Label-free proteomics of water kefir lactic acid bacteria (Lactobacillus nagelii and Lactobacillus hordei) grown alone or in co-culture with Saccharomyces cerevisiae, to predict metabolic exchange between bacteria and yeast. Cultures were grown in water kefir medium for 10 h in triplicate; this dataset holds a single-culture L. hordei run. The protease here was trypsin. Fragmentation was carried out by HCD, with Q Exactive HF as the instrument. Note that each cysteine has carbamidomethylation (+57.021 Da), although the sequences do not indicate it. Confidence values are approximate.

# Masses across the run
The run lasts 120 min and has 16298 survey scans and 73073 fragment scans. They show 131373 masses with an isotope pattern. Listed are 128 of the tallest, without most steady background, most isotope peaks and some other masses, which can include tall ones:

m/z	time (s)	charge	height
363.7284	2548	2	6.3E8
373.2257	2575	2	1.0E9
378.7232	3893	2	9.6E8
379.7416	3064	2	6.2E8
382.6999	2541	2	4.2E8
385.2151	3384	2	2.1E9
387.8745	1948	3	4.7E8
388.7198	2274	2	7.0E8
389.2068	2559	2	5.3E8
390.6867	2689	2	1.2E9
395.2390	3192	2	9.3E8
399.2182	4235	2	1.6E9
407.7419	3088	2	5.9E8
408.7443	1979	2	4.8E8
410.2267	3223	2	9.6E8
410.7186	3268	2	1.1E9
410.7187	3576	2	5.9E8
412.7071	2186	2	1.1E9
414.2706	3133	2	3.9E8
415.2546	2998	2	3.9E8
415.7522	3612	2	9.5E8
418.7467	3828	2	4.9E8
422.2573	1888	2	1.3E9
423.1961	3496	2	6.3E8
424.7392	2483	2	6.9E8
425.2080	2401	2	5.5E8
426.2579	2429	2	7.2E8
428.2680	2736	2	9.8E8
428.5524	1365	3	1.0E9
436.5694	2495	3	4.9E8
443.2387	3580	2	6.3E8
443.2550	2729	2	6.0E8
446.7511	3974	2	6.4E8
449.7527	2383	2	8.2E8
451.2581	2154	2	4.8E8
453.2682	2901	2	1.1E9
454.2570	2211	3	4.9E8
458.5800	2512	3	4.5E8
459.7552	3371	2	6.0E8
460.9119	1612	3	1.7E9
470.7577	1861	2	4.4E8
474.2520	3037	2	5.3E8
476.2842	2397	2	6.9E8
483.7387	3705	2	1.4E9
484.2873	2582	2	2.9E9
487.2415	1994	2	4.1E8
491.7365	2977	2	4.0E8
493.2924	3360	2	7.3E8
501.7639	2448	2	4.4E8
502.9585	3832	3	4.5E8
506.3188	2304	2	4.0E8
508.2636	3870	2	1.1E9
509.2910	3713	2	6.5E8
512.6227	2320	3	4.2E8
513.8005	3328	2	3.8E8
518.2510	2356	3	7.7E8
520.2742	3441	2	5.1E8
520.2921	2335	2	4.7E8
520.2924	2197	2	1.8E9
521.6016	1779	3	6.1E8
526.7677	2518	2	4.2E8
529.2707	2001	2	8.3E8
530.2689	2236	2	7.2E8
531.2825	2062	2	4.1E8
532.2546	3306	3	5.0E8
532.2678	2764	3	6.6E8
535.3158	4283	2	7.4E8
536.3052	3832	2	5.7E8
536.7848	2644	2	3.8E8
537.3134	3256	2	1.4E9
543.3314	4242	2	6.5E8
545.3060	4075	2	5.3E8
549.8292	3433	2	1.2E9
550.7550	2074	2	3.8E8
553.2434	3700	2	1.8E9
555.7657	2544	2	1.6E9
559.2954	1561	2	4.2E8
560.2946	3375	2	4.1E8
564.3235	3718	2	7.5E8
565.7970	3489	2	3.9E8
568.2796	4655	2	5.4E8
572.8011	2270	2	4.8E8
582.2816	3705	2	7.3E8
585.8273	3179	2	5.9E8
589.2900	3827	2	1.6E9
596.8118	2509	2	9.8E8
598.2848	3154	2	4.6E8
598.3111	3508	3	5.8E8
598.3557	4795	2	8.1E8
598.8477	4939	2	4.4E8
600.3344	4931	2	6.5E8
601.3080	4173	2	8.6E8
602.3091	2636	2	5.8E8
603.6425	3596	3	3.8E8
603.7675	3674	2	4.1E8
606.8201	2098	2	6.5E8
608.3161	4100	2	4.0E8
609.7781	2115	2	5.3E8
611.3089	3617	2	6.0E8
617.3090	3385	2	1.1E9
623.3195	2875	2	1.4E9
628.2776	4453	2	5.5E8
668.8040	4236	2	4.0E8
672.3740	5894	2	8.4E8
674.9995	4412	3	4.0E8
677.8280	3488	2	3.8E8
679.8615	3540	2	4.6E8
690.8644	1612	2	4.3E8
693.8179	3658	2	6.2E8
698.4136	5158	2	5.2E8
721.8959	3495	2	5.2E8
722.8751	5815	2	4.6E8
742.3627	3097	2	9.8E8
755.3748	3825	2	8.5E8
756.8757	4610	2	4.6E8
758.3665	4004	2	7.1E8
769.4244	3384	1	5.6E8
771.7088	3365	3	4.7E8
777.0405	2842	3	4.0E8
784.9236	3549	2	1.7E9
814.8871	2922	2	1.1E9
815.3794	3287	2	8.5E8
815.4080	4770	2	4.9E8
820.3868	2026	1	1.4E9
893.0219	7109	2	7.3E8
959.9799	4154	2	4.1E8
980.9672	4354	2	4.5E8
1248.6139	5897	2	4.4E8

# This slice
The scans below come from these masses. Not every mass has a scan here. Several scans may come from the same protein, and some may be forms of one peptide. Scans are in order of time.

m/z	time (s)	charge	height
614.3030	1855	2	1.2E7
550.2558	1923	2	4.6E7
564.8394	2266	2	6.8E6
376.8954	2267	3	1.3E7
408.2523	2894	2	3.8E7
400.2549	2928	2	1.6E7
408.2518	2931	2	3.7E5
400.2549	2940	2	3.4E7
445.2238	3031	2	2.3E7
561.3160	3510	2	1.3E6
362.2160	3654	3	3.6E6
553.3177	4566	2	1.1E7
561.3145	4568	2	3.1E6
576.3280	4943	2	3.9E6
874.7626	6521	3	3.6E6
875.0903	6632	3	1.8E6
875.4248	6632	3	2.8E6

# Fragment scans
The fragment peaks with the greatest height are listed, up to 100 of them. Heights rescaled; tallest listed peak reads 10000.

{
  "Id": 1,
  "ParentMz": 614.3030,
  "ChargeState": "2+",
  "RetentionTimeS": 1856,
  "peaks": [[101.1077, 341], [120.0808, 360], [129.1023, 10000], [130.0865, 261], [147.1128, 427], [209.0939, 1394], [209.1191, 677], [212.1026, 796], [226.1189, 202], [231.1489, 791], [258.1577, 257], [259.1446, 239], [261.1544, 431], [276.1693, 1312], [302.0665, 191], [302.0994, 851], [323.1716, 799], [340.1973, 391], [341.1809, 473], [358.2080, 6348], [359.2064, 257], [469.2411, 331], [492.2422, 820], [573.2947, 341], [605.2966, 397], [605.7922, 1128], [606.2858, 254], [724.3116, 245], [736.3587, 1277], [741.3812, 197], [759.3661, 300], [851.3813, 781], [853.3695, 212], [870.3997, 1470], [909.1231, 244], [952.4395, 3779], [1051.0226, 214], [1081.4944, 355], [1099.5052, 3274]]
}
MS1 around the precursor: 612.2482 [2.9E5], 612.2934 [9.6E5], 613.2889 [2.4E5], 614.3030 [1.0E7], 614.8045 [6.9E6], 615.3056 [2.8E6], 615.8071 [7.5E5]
Ions assigned: y(1) +K 147.1128; y(2) +N 261.1544; y(3) +P 358.2080; y(5) +SQ 573.2947; y(6) +Y 736.3587; y(7) +D 851.3813; y(8) +T 952.4395; y(9) +F 1099.5052; b(2) +KF 276.1693; b(4) +TD 492.2422; b(7) +YSQ 870.3997; b(9) +PN 1081.4944; y(1)-H2O 129.1023; y(1)-NH3 130.0865; y(3)-H2O 340.1973; y(3)-NH3 341.1809; y(4)-NH3 469.2411; b(2)-H2O 258.1577; b(2)-NH3 259.1446; b(3)-H2O 359.2064; b(7)-NH3 853.3695; a(1) 101.1077; parent-H2O^2 605.2966; parent-NH3^2 605.7922; internal PN 212.1026; internal QP 226.1189; Imm-F 120.0808
Top candidate: KFTDYSQPNK (prob. 99%)
Protein: Lipoprotein (BSQ49_03685, A0A3S6QN38, Liquorilactobacillus hordei)

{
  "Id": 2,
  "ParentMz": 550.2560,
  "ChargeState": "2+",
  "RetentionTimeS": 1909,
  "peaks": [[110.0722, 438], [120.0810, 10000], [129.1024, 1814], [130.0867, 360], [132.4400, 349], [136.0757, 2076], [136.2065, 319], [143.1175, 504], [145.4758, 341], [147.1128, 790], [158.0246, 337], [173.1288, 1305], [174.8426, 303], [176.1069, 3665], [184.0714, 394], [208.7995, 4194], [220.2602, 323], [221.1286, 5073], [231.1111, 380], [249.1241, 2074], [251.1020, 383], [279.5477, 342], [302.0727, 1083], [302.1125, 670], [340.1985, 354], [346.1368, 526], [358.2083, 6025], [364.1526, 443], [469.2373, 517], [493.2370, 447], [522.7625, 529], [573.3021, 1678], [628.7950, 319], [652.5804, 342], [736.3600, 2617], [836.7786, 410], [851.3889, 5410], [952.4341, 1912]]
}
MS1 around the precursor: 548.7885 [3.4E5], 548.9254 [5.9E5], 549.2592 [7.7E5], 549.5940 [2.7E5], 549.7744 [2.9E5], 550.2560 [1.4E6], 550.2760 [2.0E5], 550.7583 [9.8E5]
Relative to scan 1, this peptide measures about 128.09 Da lighter. The peaks in common include that scan's y(1), y(3), y(5), y(6), y(7) and y(8). Shifted by that mass: scan 1's b(4) to 364.1526 (b(3) here).
Ions assigned: y(1) +K 147.1128; y(3) +PN 358.2083; y(5) +SQ 573.3021; y(6) +Y 736.3600; y(7) +D 851.3889; y(8) +T 952.4341; b(2) +FT 249.1241; b(3) +D 364.1526; y(1)-H2O 129.1024; y(1)-NH3 130.0867; y(3)-H2O 340.1985; y(4)-NH3 469.2373; b(2)-H2O 231.1111; b(3)-H2O 346.1368; a(2) 221.1286; internal YS 251.1020; Imm-F 120.0810; Imm-Y 136.0757
Top candidate: FTDYSQPNK (prob. 99%)
Protein: Lipoprotein (BSQ49_03685, A0A3S6QN38, Liquorilactobacillus hordei)

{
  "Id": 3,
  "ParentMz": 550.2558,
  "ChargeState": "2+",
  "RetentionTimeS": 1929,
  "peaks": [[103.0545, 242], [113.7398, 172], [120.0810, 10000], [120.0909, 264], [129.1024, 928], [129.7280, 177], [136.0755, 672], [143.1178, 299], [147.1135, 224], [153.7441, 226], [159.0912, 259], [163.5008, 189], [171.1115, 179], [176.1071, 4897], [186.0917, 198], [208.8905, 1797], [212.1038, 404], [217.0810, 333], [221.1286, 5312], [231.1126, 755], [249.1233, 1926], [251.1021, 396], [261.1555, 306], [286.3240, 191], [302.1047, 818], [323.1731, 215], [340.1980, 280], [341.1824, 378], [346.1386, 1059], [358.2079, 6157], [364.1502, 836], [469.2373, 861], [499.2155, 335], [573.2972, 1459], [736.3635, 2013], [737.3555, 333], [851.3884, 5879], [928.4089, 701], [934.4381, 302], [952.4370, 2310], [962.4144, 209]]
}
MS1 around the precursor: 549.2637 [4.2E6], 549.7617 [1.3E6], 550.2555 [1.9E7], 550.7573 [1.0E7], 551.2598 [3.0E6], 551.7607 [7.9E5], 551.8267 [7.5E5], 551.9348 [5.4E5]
Same precursor as scan 2 and at about the same time. The peaks in common include that scan's b(2), b(3), y(1), y(3), y(5), y(6), y(7) and y(8).
Ions assigned: y(1) +K 147.1135; y(2) +N 261.1555; y(3) +P 358.2079; y(5) +SQ 573.2972; y(6) +Y 736.3635; y(7) +D 851.3884; y(8) +T 952.4370; b(2) +FT 249.1233; b(3) +D 364.1502; y(1)-H2O 129.1024; y(3)-H2O 340.1980; y(3)-NH3 341.1824; y(4)-NH3 469.2373; b(2)-H2O 231.1126; b(3)-H2O 346.1386; a(2) 221.1286; internal PN 212.1038; internal TD 217.0810; internal YS 251.1021; Imm-F 120.0810; Imm-Y 136.0755
Top candidate: FTDYSQPNK (prob. 99%)
Protein: Lipoprotein (BSQ49_03685, A0A3S6QN38, Liquorilactobacillus hordei)

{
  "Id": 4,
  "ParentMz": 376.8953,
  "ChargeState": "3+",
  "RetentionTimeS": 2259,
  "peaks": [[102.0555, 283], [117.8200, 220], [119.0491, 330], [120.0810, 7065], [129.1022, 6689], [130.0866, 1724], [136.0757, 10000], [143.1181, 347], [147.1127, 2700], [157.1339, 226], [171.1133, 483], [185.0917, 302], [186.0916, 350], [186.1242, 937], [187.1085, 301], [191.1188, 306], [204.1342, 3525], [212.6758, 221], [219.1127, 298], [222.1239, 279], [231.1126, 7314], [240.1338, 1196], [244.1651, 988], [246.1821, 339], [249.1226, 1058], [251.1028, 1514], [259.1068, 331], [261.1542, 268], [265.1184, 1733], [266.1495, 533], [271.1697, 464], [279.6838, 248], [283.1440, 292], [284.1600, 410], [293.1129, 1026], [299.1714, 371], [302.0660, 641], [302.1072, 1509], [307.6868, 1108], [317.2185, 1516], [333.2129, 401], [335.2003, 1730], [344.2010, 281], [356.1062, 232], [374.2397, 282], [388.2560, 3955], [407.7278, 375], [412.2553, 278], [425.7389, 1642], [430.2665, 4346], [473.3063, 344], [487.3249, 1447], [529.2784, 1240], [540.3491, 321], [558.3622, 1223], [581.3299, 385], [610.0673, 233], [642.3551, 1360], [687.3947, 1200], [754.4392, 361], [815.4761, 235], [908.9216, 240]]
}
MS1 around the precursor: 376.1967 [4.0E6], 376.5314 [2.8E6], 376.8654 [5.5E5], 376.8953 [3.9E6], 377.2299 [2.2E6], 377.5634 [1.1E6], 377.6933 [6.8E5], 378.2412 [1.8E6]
Ions assigned: y(1) +K 147.1127; y(2) +G 204.1342; y(3) +I 317.2185; y(4) +A 388.2560; y(5) +V 487.3249; y(5)^2 244.1651; b(5) 529.2784; b(6) +I 642.3551; y(1)-H2O 129.1022; y(1)-NH3 130.0866; y(2)-H2O 186.1242; y(2)-NH3 187.1085
Top candidate: ANKTNIVAIGK (prob. 98%)
Protein: Lipoprotein (BSQ49_03685, A0A3S6QN38, Liquorilactobacillus hordei)

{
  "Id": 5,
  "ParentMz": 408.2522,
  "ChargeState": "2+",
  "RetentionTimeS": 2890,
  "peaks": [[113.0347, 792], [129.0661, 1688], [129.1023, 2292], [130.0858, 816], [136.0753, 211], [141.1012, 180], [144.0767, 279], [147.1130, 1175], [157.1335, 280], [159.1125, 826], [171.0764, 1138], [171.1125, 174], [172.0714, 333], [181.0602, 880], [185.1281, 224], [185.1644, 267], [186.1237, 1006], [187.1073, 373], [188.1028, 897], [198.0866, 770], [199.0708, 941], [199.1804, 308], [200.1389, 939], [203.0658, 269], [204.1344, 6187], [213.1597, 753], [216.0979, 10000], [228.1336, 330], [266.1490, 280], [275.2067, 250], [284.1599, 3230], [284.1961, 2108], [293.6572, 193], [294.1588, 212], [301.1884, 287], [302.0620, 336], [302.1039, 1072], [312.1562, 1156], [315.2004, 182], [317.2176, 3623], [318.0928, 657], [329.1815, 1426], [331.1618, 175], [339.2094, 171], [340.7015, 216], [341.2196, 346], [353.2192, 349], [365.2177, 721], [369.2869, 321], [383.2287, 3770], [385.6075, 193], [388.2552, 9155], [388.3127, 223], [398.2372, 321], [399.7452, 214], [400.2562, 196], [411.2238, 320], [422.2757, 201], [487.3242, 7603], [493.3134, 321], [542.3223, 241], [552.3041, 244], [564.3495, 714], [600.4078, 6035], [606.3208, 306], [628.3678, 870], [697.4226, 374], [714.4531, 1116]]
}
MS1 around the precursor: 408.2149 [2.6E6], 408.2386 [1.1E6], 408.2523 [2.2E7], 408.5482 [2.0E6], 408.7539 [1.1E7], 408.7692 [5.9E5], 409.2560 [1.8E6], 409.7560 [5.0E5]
Compared with scan 4, the neutral mass is about 313.17 Da lighter. Recurring here: that scan's y(1), y(2), y(3), y(4) and y(5). Shifted by that mass: that scan's b(5) to 216.0979 (b(2) here), b(6) to 329.1815 (b(3) here).
Ions assigned: y(1) +K 147.1130; y(2) +G 204.1344; y(3) +I 317.2176; y(4) +A 388.2552; y(5) +V 487.3242; y(6) +I 600.4078; y(7) +N 714.4531; b(2) +TN 216.0979; b(3) +I 329.1815; y(1)-H2O 129.1023; y(1)-NH3 130.0858; y(2)-H2O 186.1237; y(2)-NH3 187.1073; y(7)-NH3 697.4226; b(2)-H2O 198.0866; b(2)-NH3 199.0708; b(3)-NH3 312.1562; b(4)-NH3 411.2238; a(2) 188.1028; a(3) 301.1884; internal AI-CO 157.1335; internal VA 171.1125; internal AI 185.1281; internal IV-CO 185.1644; internal NI-CO 200.1389; internal IV 213.1597; internal NI 228.1336; internal IVA 284.1961; internal VAIG 341.2196; internal NIVA 398.2372
Top candidate: TNIVAIGK (prob. 99%)
Protein: Lipoprotein (BSQ49_03685, A0A3S6QN38, Liquorilactobacillus hordei)

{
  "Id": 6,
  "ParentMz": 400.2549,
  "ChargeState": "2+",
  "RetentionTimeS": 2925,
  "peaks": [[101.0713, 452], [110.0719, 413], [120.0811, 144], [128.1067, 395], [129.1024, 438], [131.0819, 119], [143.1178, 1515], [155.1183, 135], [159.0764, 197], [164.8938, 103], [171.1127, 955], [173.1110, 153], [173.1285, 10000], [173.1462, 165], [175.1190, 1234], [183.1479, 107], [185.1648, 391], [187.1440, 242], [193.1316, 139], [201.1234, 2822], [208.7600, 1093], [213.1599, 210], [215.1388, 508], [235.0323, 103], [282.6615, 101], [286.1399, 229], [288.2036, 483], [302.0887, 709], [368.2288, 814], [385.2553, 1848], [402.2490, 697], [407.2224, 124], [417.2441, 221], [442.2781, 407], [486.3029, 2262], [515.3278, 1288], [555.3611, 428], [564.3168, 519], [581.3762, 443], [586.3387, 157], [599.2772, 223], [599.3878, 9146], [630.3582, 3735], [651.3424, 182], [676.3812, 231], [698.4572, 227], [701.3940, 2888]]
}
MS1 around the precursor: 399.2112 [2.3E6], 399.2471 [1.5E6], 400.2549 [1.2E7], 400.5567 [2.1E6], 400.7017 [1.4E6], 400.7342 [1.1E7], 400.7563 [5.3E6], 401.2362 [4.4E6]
Ions assigned: y(1) +R 175.1190; y(2) +I 288.2036; y(3) +P 385.2553; y(4) +T 486.3029; y(5) +I 599.3878; y(6) +V 698.4572; b(2) +TV 201.1234; y(3)-NH3 368.2288; y(5)-H2O 581.3762; a(2) 173.1285; internal VI-CO 185.1648; internal IT-CO 187.1440; internal VI 213.1599; internal IT 215.1388
Top candidate: TVITPIR (prob. 99%)
Protein: Lipoprotein (BSQ49_03685, A0A3S6QN38, Liquorilactobacillus hordei)

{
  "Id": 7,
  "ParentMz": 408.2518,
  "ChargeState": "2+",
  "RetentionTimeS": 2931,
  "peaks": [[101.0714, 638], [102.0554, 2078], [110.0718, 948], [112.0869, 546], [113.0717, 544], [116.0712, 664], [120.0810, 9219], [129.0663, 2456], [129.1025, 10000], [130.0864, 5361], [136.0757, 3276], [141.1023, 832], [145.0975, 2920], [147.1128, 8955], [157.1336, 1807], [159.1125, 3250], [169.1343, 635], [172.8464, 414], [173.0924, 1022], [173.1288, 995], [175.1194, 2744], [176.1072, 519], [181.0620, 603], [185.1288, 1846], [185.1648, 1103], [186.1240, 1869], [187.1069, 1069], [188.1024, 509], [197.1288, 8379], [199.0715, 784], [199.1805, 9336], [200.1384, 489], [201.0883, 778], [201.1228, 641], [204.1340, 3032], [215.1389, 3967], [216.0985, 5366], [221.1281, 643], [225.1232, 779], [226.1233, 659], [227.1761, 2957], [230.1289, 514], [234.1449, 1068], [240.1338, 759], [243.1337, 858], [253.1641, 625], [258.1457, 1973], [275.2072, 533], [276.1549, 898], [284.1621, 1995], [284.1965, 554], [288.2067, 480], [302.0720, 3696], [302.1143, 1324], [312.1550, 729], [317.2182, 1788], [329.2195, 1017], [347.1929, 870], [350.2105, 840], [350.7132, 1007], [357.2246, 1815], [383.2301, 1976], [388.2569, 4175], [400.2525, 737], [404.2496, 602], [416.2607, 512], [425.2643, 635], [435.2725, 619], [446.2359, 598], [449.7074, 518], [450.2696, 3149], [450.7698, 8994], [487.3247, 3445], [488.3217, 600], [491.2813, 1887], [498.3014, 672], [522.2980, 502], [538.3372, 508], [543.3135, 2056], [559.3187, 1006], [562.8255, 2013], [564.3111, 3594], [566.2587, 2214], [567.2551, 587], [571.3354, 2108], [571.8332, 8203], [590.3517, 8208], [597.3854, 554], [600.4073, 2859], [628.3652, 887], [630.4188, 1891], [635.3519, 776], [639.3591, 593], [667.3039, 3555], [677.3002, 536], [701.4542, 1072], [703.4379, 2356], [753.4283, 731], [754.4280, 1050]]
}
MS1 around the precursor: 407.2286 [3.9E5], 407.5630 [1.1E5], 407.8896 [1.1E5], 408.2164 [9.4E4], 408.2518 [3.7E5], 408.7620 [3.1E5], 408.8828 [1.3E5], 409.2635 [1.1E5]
Same precursor as scan 5. The peaks in common include that scan's b(2), y(1), y(2), y(3), y(4), y(5) and y(6).
Ions assigned: y(1) +K 147.1128; y(2) +G 204.1340; y(3) +I 317.2182; y(4) +A 388.2569; y(5) +V 487.3247; y(6) +I 600.4073; b(2) +TN 216.0985; y(1)-H2O 129.1025; y(1)-NH3 130.0864; y(2)-H2O 186.1240; y(2)-NH3 187.1069; b(2)-NH3 199.0715; b(3)-NH3 312.1550; a(2) 188.1024
Top candidate: TNIVAIGK (prob. 99%)
Protein: Lipoprotein (BSQ49_03685, A0A3S6QN38, Liquorilactobacillus hordei)

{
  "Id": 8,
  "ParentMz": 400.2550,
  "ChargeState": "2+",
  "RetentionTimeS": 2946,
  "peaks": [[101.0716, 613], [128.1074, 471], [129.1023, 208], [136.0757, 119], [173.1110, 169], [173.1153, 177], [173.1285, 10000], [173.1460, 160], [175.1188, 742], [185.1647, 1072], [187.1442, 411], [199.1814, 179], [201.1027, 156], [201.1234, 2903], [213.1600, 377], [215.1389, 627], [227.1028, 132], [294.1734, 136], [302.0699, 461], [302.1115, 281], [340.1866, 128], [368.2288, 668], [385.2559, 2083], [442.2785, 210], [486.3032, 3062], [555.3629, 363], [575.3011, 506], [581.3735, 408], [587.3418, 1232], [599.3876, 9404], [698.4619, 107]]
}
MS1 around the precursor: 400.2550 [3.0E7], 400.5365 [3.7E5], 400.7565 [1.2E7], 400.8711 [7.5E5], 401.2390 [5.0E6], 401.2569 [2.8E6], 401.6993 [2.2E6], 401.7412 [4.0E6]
The same precursor as scan 6 and at about the same time. The peaks in common include scan 6's b(2), y(1), y(3), y(4), y(5) and y(6).
Ions assigned: y(1) +R 175.1188; y(3) +PI 385.2559; y(4) +T 486.3032; y(5) +I 599.3876; y(6) +V 698.4619; b(2) +TV 201.1234; y(3)-NH3 368.2288; y(5)-H2O 581.3735; a(2) 173.1285; internal VI-CO 185.1647; internal IT-CO 187.1442; internal VI 213.1600; internal IT 215.1389
Top candidate: TVITPIR (prob. 99%)
Protein: Lipoprotein (BSQ49_03685, A0A3S6QN38, Liquorilactobacillus hordei)

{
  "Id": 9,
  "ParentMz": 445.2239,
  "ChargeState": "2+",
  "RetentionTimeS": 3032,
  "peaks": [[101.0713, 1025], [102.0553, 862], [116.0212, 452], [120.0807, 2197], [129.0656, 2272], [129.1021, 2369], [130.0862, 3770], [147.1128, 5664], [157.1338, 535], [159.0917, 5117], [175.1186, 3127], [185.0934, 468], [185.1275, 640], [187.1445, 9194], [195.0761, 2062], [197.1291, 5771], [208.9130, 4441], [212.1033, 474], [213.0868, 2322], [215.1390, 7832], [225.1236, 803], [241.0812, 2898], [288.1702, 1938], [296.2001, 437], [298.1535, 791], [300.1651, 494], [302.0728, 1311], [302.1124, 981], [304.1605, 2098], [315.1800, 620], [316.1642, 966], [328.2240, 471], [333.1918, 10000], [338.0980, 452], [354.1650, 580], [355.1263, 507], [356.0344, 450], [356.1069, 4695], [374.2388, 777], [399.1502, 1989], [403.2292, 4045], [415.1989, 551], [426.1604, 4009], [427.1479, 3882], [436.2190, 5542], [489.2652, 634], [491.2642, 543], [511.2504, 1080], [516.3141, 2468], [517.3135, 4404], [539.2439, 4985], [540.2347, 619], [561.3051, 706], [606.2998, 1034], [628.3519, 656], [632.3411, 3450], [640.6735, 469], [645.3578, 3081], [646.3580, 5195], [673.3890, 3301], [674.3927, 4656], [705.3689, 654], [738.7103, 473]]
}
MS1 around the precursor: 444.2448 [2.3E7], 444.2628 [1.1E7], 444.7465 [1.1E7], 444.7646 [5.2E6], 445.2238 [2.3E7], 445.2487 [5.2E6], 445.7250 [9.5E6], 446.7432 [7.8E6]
Ions assigned: y(1) +K 147.1128; y(2) +W 333.1918; y(4) +AI 517.3135; y(5) +D 632.3411; y(1)-H2O 129.1021; y(1)-NH3 130.0862; y(2)-H2O 315.1800; y(2)-NH3 316.1642; b(2)-NH3 241.0812; b(3)-H2O 355.1263; b(3)-NH3 356.1069; b(4)-H2O 426.1604; b(4)-NH3 427.1479; b(5)-H2O 539.2439; b(5)-NH3 540.2347; a(1) 101.0713; parent-H2O^2 436.2190; internal AI-CO 157.1338; internal AI 185.1275; Imm-E 102.0553; Imm-W 159.0917
Top candidate: QEDAIWK (prob. 80%)
Protein: Lipoprotein (BSQ49_03685, A0A3S6QN38, Liquorilactobacillus hordei), if the peptide is right
Looks chimeric with: TIIADGGIK (2+, m/z 444.26): b(2) 215.1390; b(3) 328.2240; y(4) 374.2388; y(5) 489.2652; y(7) 673.3890

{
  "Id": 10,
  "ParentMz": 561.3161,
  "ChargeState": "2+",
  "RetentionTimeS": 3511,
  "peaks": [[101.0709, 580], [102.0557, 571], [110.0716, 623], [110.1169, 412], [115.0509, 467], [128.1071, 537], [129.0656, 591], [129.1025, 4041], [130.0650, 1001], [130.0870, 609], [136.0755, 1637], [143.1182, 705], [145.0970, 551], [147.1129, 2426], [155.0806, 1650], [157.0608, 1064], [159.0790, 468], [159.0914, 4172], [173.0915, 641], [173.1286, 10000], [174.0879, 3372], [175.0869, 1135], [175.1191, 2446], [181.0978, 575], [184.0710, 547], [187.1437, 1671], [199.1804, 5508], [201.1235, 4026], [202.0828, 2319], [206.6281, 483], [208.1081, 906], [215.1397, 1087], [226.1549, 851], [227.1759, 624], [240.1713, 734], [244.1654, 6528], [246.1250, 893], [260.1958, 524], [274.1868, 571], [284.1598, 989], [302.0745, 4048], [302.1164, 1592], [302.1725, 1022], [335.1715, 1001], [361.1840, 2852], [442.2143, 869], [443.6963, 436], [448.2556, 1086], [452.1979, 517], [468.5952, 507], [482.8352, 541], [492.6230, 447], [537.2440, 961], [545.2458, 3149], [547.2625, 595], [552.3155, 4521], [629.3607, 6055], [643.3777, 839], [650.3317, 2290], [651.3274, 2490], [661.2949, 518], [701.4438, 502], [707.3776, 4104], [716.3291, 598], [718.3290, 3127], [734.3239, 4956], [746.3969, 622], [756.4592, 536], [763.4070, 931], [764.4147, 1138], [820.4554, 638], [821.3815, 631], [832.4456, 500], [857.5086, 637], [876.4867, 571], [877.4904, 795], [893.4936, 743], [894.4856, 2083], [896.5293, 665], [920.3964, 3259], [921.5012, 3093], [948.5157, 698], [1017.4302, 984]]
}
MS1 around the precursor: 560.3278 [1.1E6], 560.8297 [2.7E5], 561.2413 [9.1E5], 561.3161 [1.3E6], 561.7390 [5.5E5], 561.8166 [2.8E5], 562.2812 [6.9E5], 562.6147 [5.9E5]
Ions assigned: y(1) +K 147.1129; y(7) 707.3776; y(8) +I 820.4554; y(9) +T 921.5012; b(2) +TV 201.1235; b(3) +T 302.1725; y(1)-H2O 129.1025; y(1)-NH3 130.0870; y(7)-CH4SO 643.3777; y(8)-CH4SO 756.4592; y(9)-CH4SO 857.5086; b(3)-H2O 284.1598; a(2) 173.1286; parent-H2O^2 552.3155
Top candidate: TVTIGIM[Oxidation]SGVK (prob. 90%)
Protein: Lipoprotein (BSQ49_03685, A0A3S6QN38, Liquorilactobacillus hordei)

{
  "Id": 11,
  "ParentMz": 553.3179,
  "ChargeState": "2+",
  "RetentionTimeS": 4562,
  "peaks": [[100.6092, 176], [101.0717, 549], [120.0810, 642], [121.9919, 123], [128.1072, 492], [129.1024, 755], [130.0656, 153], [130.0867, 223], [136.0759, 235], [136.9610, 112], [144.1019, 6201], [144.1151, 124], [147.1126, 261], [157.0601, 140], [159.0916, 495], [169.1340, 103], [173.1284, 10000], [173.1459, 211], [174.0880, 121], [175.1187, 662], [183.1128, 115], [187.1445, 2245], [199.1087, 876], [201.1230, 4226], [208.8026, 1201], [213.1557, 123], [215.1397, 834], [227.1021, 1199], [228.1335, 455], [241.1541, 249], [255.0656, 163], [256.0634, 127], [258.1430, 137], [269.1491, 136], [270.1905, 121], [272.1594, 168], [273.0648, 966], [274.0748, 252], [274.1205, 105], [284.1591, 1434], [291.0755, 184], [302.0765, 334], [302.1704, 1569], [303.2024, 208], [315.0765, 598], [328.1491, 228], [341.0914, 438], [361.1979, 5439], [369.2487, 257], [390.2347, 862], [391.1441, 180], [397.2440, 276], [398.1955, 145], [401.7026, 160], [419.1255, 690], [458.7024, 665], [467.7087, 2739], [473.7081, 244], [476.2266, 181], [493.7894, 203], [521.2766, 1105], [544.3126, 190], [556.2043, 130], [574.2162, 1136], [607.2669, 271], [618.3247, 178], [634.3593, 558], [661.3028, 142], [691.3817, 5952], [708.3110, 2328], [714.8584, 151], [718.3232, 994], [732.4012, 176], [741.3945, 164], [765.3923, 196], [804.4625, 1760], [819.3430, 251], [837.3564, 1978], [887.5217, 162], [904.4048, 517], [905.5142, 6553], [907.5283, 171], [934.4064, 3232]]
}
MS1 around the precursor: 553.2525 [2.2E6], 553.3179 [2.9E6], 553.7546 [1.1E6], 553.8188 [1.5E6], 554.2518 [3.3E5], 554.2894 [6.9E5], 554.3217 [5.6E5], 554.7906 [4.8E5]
Compared with scan 10, the neutral mass is about 16.00 Da lighter. Shared peaks include that scan's b(2), b(3) and y(1). Shifted by that mass: scan 10's y(7) to 691.3817, y(8) to 804.4625, y(9) to 905.5142.
Ions assigned: y(1) +K 147.1126; y(3) +GV 303.2024; y(4) +S 390.2347; y(5) +M 521.2766; y(6) +I 634.3593; y(7) +G 691.3817; y(8) +I 804.4625; y(9) +T 905.5142; b(2) +TV 201.1230; b(3) +T 302.1704; y(1)-H2O 129.1024; y(1)-NH3 130.0867; y(10)-H2O^2 493.7894; b(2)-H2O 183.1128; b(3)-H2O 284.1591; b(4)-H2O 397.2440; a(2) 173.1284; parent-H2O^2 544.3126; internal TI-CO 187.1445; internal TI 215.1397; internal TIG 272.1594
Top candidate: TVTIGIMSGVK (prob. 99%)
Protein: Lipoprotein (BSQ49_03685, A0A3S6QN38, Liquorilactobacillus hordei)

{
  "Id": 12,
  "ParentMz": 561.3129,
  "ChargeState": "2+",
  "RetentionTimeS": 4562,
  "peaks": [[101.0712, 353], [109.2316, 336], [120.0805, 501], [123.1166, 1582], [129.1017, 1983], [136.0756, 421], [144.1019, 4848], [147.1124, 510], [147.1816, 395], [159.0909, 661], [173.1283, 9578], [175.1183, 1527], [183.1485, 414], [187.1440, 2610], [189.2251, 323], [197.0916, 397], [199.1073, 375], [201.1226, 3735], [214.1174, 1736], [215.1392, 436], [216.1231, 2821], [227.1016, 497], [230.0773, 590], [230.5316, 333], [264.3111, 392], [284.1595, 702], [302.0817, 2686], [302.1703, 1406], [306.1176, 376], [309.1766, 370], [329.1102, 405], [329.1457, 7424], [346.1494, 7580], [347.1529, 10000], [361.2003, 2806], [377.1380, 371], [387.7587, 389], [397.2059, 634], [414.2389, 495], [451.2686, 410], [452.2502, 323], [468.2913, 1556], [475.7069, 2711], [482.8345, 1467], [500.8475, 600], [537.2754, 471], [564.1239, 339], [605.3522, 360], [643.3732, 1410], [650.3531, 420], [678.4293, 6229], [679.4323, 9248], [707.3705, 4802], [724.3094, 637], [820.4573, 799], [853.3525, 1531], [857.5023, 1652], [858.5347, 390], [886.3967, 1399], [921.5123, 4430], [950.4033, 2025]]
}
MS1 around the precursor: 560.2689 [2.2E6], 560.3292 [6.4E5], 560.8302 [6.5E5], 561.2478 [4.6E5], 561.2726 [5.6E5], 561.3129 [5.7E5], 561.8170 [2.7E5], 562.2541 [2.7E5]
The same precursor as scan 10, but 18 min later. Shared peaks include scan 10's b(2), b(3), y(1), y(7), y(8) and y(9).
Ions assigned: y(1) +K 147.1124; y(6) 650.3531; y(7) +G 707.3705; y(8) +I 820.4573; y(9) +T 921.5123; b(2) +TV 201.1226; b(3) +T 302.1703; y(1)-H2O 129.1017; y(7)-CH4SO 643.3732; y(9)-CH4SO 857.5023; y(9)-H2O^2 452.2502; b(3)-H2O 284.1595; a(2) 173.1283
Top candidate: TVTIGIM[Oxidation]SGVK (prob. 99%)
Protein: Lipoprotein (BSQ49_03685, A0A3S6QN38, Liquorilactobacillus hordei)

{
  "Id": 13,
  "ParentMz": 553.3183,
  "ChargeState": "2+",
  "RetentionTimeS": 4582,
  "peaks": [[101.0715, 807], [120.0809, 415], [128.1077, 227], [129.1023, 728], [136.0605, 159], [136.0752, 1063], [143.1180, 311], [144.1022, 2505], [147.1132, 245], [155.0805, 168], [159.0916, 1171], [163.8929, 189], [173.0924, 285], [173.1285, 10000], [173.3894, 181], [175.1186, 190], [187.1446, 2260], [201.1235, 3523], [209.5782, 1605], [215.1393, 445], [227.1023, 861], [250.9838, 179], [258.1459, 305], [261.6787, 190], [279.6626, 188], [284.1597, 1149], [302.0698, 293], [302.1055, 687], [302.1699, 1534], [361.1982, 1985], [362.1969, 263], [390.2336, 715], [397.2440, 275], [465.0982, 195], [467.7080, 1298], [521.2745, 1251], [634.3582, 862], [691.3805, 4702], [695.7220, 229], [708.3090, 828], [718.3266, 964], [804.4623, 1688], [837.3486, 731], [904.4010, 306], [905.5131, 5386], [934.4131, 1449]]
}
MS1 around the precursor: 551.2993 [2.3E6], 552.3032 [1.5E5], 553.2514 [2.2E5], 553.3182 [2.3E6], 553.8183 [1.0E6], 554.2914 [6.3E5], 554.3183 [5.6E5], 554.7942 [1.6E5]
The same precursor as scan 11 and at about the same time. The peaks in common include that scan's b(3), y(1), y(4), y(5), y(6), y(7), y(8) and y(9).
Ions assigned: y(1) +K 147.1132; y(4) +SGV 390.2336; y(5) +M 521.2745; y(6) +I 634.3582; y(7) +G 691.3805; y(8) +I 804.4623; y(9) +T 905.5131; b(2) +TV 201.1235; b(3) +T 302.1699; y(1)-H2O 129.1023; b(3)-H2O 284.1597; b(4)-H2O 397.2440; a(2) 173.1285; internal TI-CO 187.1446; internal TI 215.1393
Top candidate: TVTIGIMSGVK (prob. 99%)
Protein: Lipoprotein (BSQ49_03685, A0A3S6QN38, Liquorilactobacillus hordei)

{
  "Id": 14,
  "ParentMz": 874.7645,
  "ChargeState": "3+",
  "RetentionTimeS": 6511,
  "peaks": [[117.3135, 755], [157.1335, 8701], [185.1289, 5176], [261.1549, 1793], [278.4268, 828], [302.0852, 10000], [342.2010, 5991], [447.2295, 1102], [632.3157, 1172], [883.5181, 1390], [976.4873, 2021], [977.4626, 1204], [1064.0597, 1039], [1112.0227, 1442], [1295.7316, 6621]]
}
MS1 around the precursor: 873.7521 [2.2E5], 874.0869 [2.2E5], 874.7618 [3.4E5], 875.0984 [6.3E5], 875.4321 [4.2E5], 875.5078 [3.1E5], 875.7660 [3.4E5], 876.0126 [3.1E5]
Ions assigned: y(2) +NK 261.1549; y(3) +W 447.2295; y(5) +NA 632.3157; y(16)^2 976.4873; y(19)^2 +GDV 1112.0227; b(2) +AL 185.1289; a(2) 157.1335
Top candidate: ALTNGDVDLNAFQHYAFLNAWNK (prob. 90%)
Protein: Lipoprotein (BSQ49_03685, A0A3S6QN38, Liquorilactobacillus hordei)

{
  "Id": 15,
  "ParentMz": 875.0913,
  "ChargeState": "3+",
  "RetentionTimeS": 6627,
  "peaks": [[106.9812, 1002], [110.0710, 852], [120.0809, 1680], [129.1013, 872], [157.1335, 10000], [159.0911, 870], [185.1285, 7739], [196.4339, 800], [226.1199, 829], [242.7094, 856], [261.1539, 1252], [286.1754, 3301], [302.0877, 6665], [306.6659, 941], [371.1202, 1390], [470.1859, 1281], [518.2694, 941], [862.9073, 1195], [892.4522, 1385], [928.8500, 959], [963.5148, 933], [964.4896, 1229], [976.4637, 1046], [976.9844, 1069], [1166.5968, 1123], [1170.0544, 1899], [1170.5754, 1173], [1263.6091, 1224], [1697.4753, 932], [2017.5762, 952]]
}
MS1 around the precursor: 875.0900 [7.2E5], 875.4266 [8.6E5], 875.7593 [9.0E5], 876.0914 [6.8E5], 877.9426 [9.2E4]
Ions assigned: y(2) +NK 261.1539; y(4) +AW 518.2694; y(7) +FLN 892.4522; y(8) +A 963.5148; y(10) +HY 1263.6091; y(16)^2 976.4637; b(2) +AL 185.1285; b(3) +T 286.1754; y(1)-H2O 129.1013; a(2) 157.1335; Imm-H 110.0710; Imm-F 120.0809; Imm-W 159.0911
Top candidate: ALTN[Deamidated]GDVDLNAFQHYAFLNAWNK (prob. 60%); ALTNGDVDLN[Deamidated]AFQHYAFLNAWNK (prob. 20%)
Protein: Lipoprotein (BSQ49_03685, A0A3S6QN38, Liquorilactobacillus hordei), if the peptide is right

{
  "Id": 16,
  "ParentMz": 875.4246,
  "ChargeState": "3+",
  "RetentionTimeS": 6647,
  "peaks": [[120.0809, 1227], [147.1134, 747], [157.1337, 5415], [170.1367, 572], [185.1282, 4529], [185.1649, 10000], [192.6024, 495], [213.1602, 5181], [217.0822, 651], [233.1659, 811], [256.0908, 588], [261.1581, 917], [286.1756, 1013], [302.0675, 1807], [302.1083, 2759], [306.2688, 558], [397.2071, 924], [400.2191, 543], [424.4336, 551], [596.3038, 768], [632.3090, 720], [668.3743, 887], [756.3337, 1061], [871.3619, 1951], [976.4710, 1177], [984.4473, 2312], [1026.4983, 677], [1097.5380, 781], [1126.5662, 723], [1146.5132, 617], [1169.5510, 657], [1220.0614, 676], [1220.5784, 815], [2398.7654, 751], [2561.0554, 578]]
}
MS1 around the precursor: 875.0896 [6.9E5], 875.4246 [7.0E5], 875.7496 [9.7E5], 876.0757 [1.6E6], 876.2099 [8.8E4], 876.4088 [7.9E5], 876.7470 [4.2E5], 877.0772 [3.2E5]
Ions assigned: y(1) +K 147.1134; y(2) +N 261.1581; y(5) +NAW 632.3090; y(9) 1126.5662; y(16)^2 976.4710; y(20)^2 1169.5510; y(21)^2 +T 1220.0614; b(2) +AL 185.1282; b(3) +T 286.1756; a(2) 157.1337; Imm-F 120.0809
Top candidate: ALTN[Deamidated]GDVDLNAFQHYAFLNAWNK via the M+1 peak (prob. 50%); ALTNGDVDLN[Deamidated]AFQHYAFLNAWNK via the M+1 peak (prob. 30%); ALTNGDVDLNAFQ[Deamidated]HYAFLNAWNK via the M+1 peak (prob. 10%)
Protein: Lipoprotein (BSQ49_03685, A0A3S6QN38, Liquorilactobacillus hordei)

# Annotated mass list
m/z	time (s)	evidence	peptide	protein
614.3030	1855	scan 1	KFTDYSQPNK	Lipoprotein (A0A3S6QN38)
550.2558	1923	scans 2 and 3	FTDYSQPNK	Lipoprotein (A0A3S6QN38)
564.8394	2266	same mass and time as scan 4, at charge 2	ANKTNIVAIGK	Lipoprotein (A0A3S6QN38)
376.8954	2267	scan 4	ANKTNIVAIGK	Lipoprotein (A0A3S6QN38)
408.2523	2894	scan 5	TNIVAIGK	Lipoprotein (A0A3S6QN38)
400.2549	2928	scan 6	TVITPIR	Lipoprotein (A0A3S6QN38)
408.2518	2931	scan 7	TNIVAIGK	Lipoprotein (A0A3S6QN38)
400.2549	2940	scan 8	TVITPIR	Lipoprotein (A0A3S6QN38)
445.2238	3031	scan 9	QEDAIWK (uncertain)	Lipoprotein (A0A3S6QN38), if the peptide is right
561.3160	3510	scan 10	TVTIGIM[Oxidation]SGVK	Lipoprotein (A0A3S6QN38)
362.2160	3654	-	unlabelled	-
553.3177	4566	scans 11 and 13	TVTIGIMSGVK	Lipoprotein (A0A3S6QN38)
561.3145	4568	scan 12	TVTIGIM[Oxidation]SGVK	Lipoprotein (A0A3S6QN38)
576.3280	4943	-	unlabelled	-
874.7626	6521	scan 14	ALTNGDVDLNAFQHYAFLNAWNK	Lipoprotein (A0A3S6QN38)
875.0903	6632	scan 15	ALTN[Deamidated]GDVDLNAFQHYAFLNAWNK (uncertain)	Lipoprotein (A0A3S6QN38), if the peptide is right
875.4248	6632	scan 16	ALTN[Deamidated]GDVDLNAFQHYAFLNAWNK via the M+1 peak (uncertain)	Lipoprotein (A0A3S6QN38)

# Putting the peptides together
- Scans 1, 2, 3, 4, 5, 6, 7, 8, 10, 11, 12, 13, 14 and 16: 7 peptides of Lipoprotein (BSQ49_03685, A0A3S6QN38, Liquorilactobacillus hordei). These scans cover residues 35-45 and 70-120 of its 280 residues. Scans 9 and 15 may belong here too.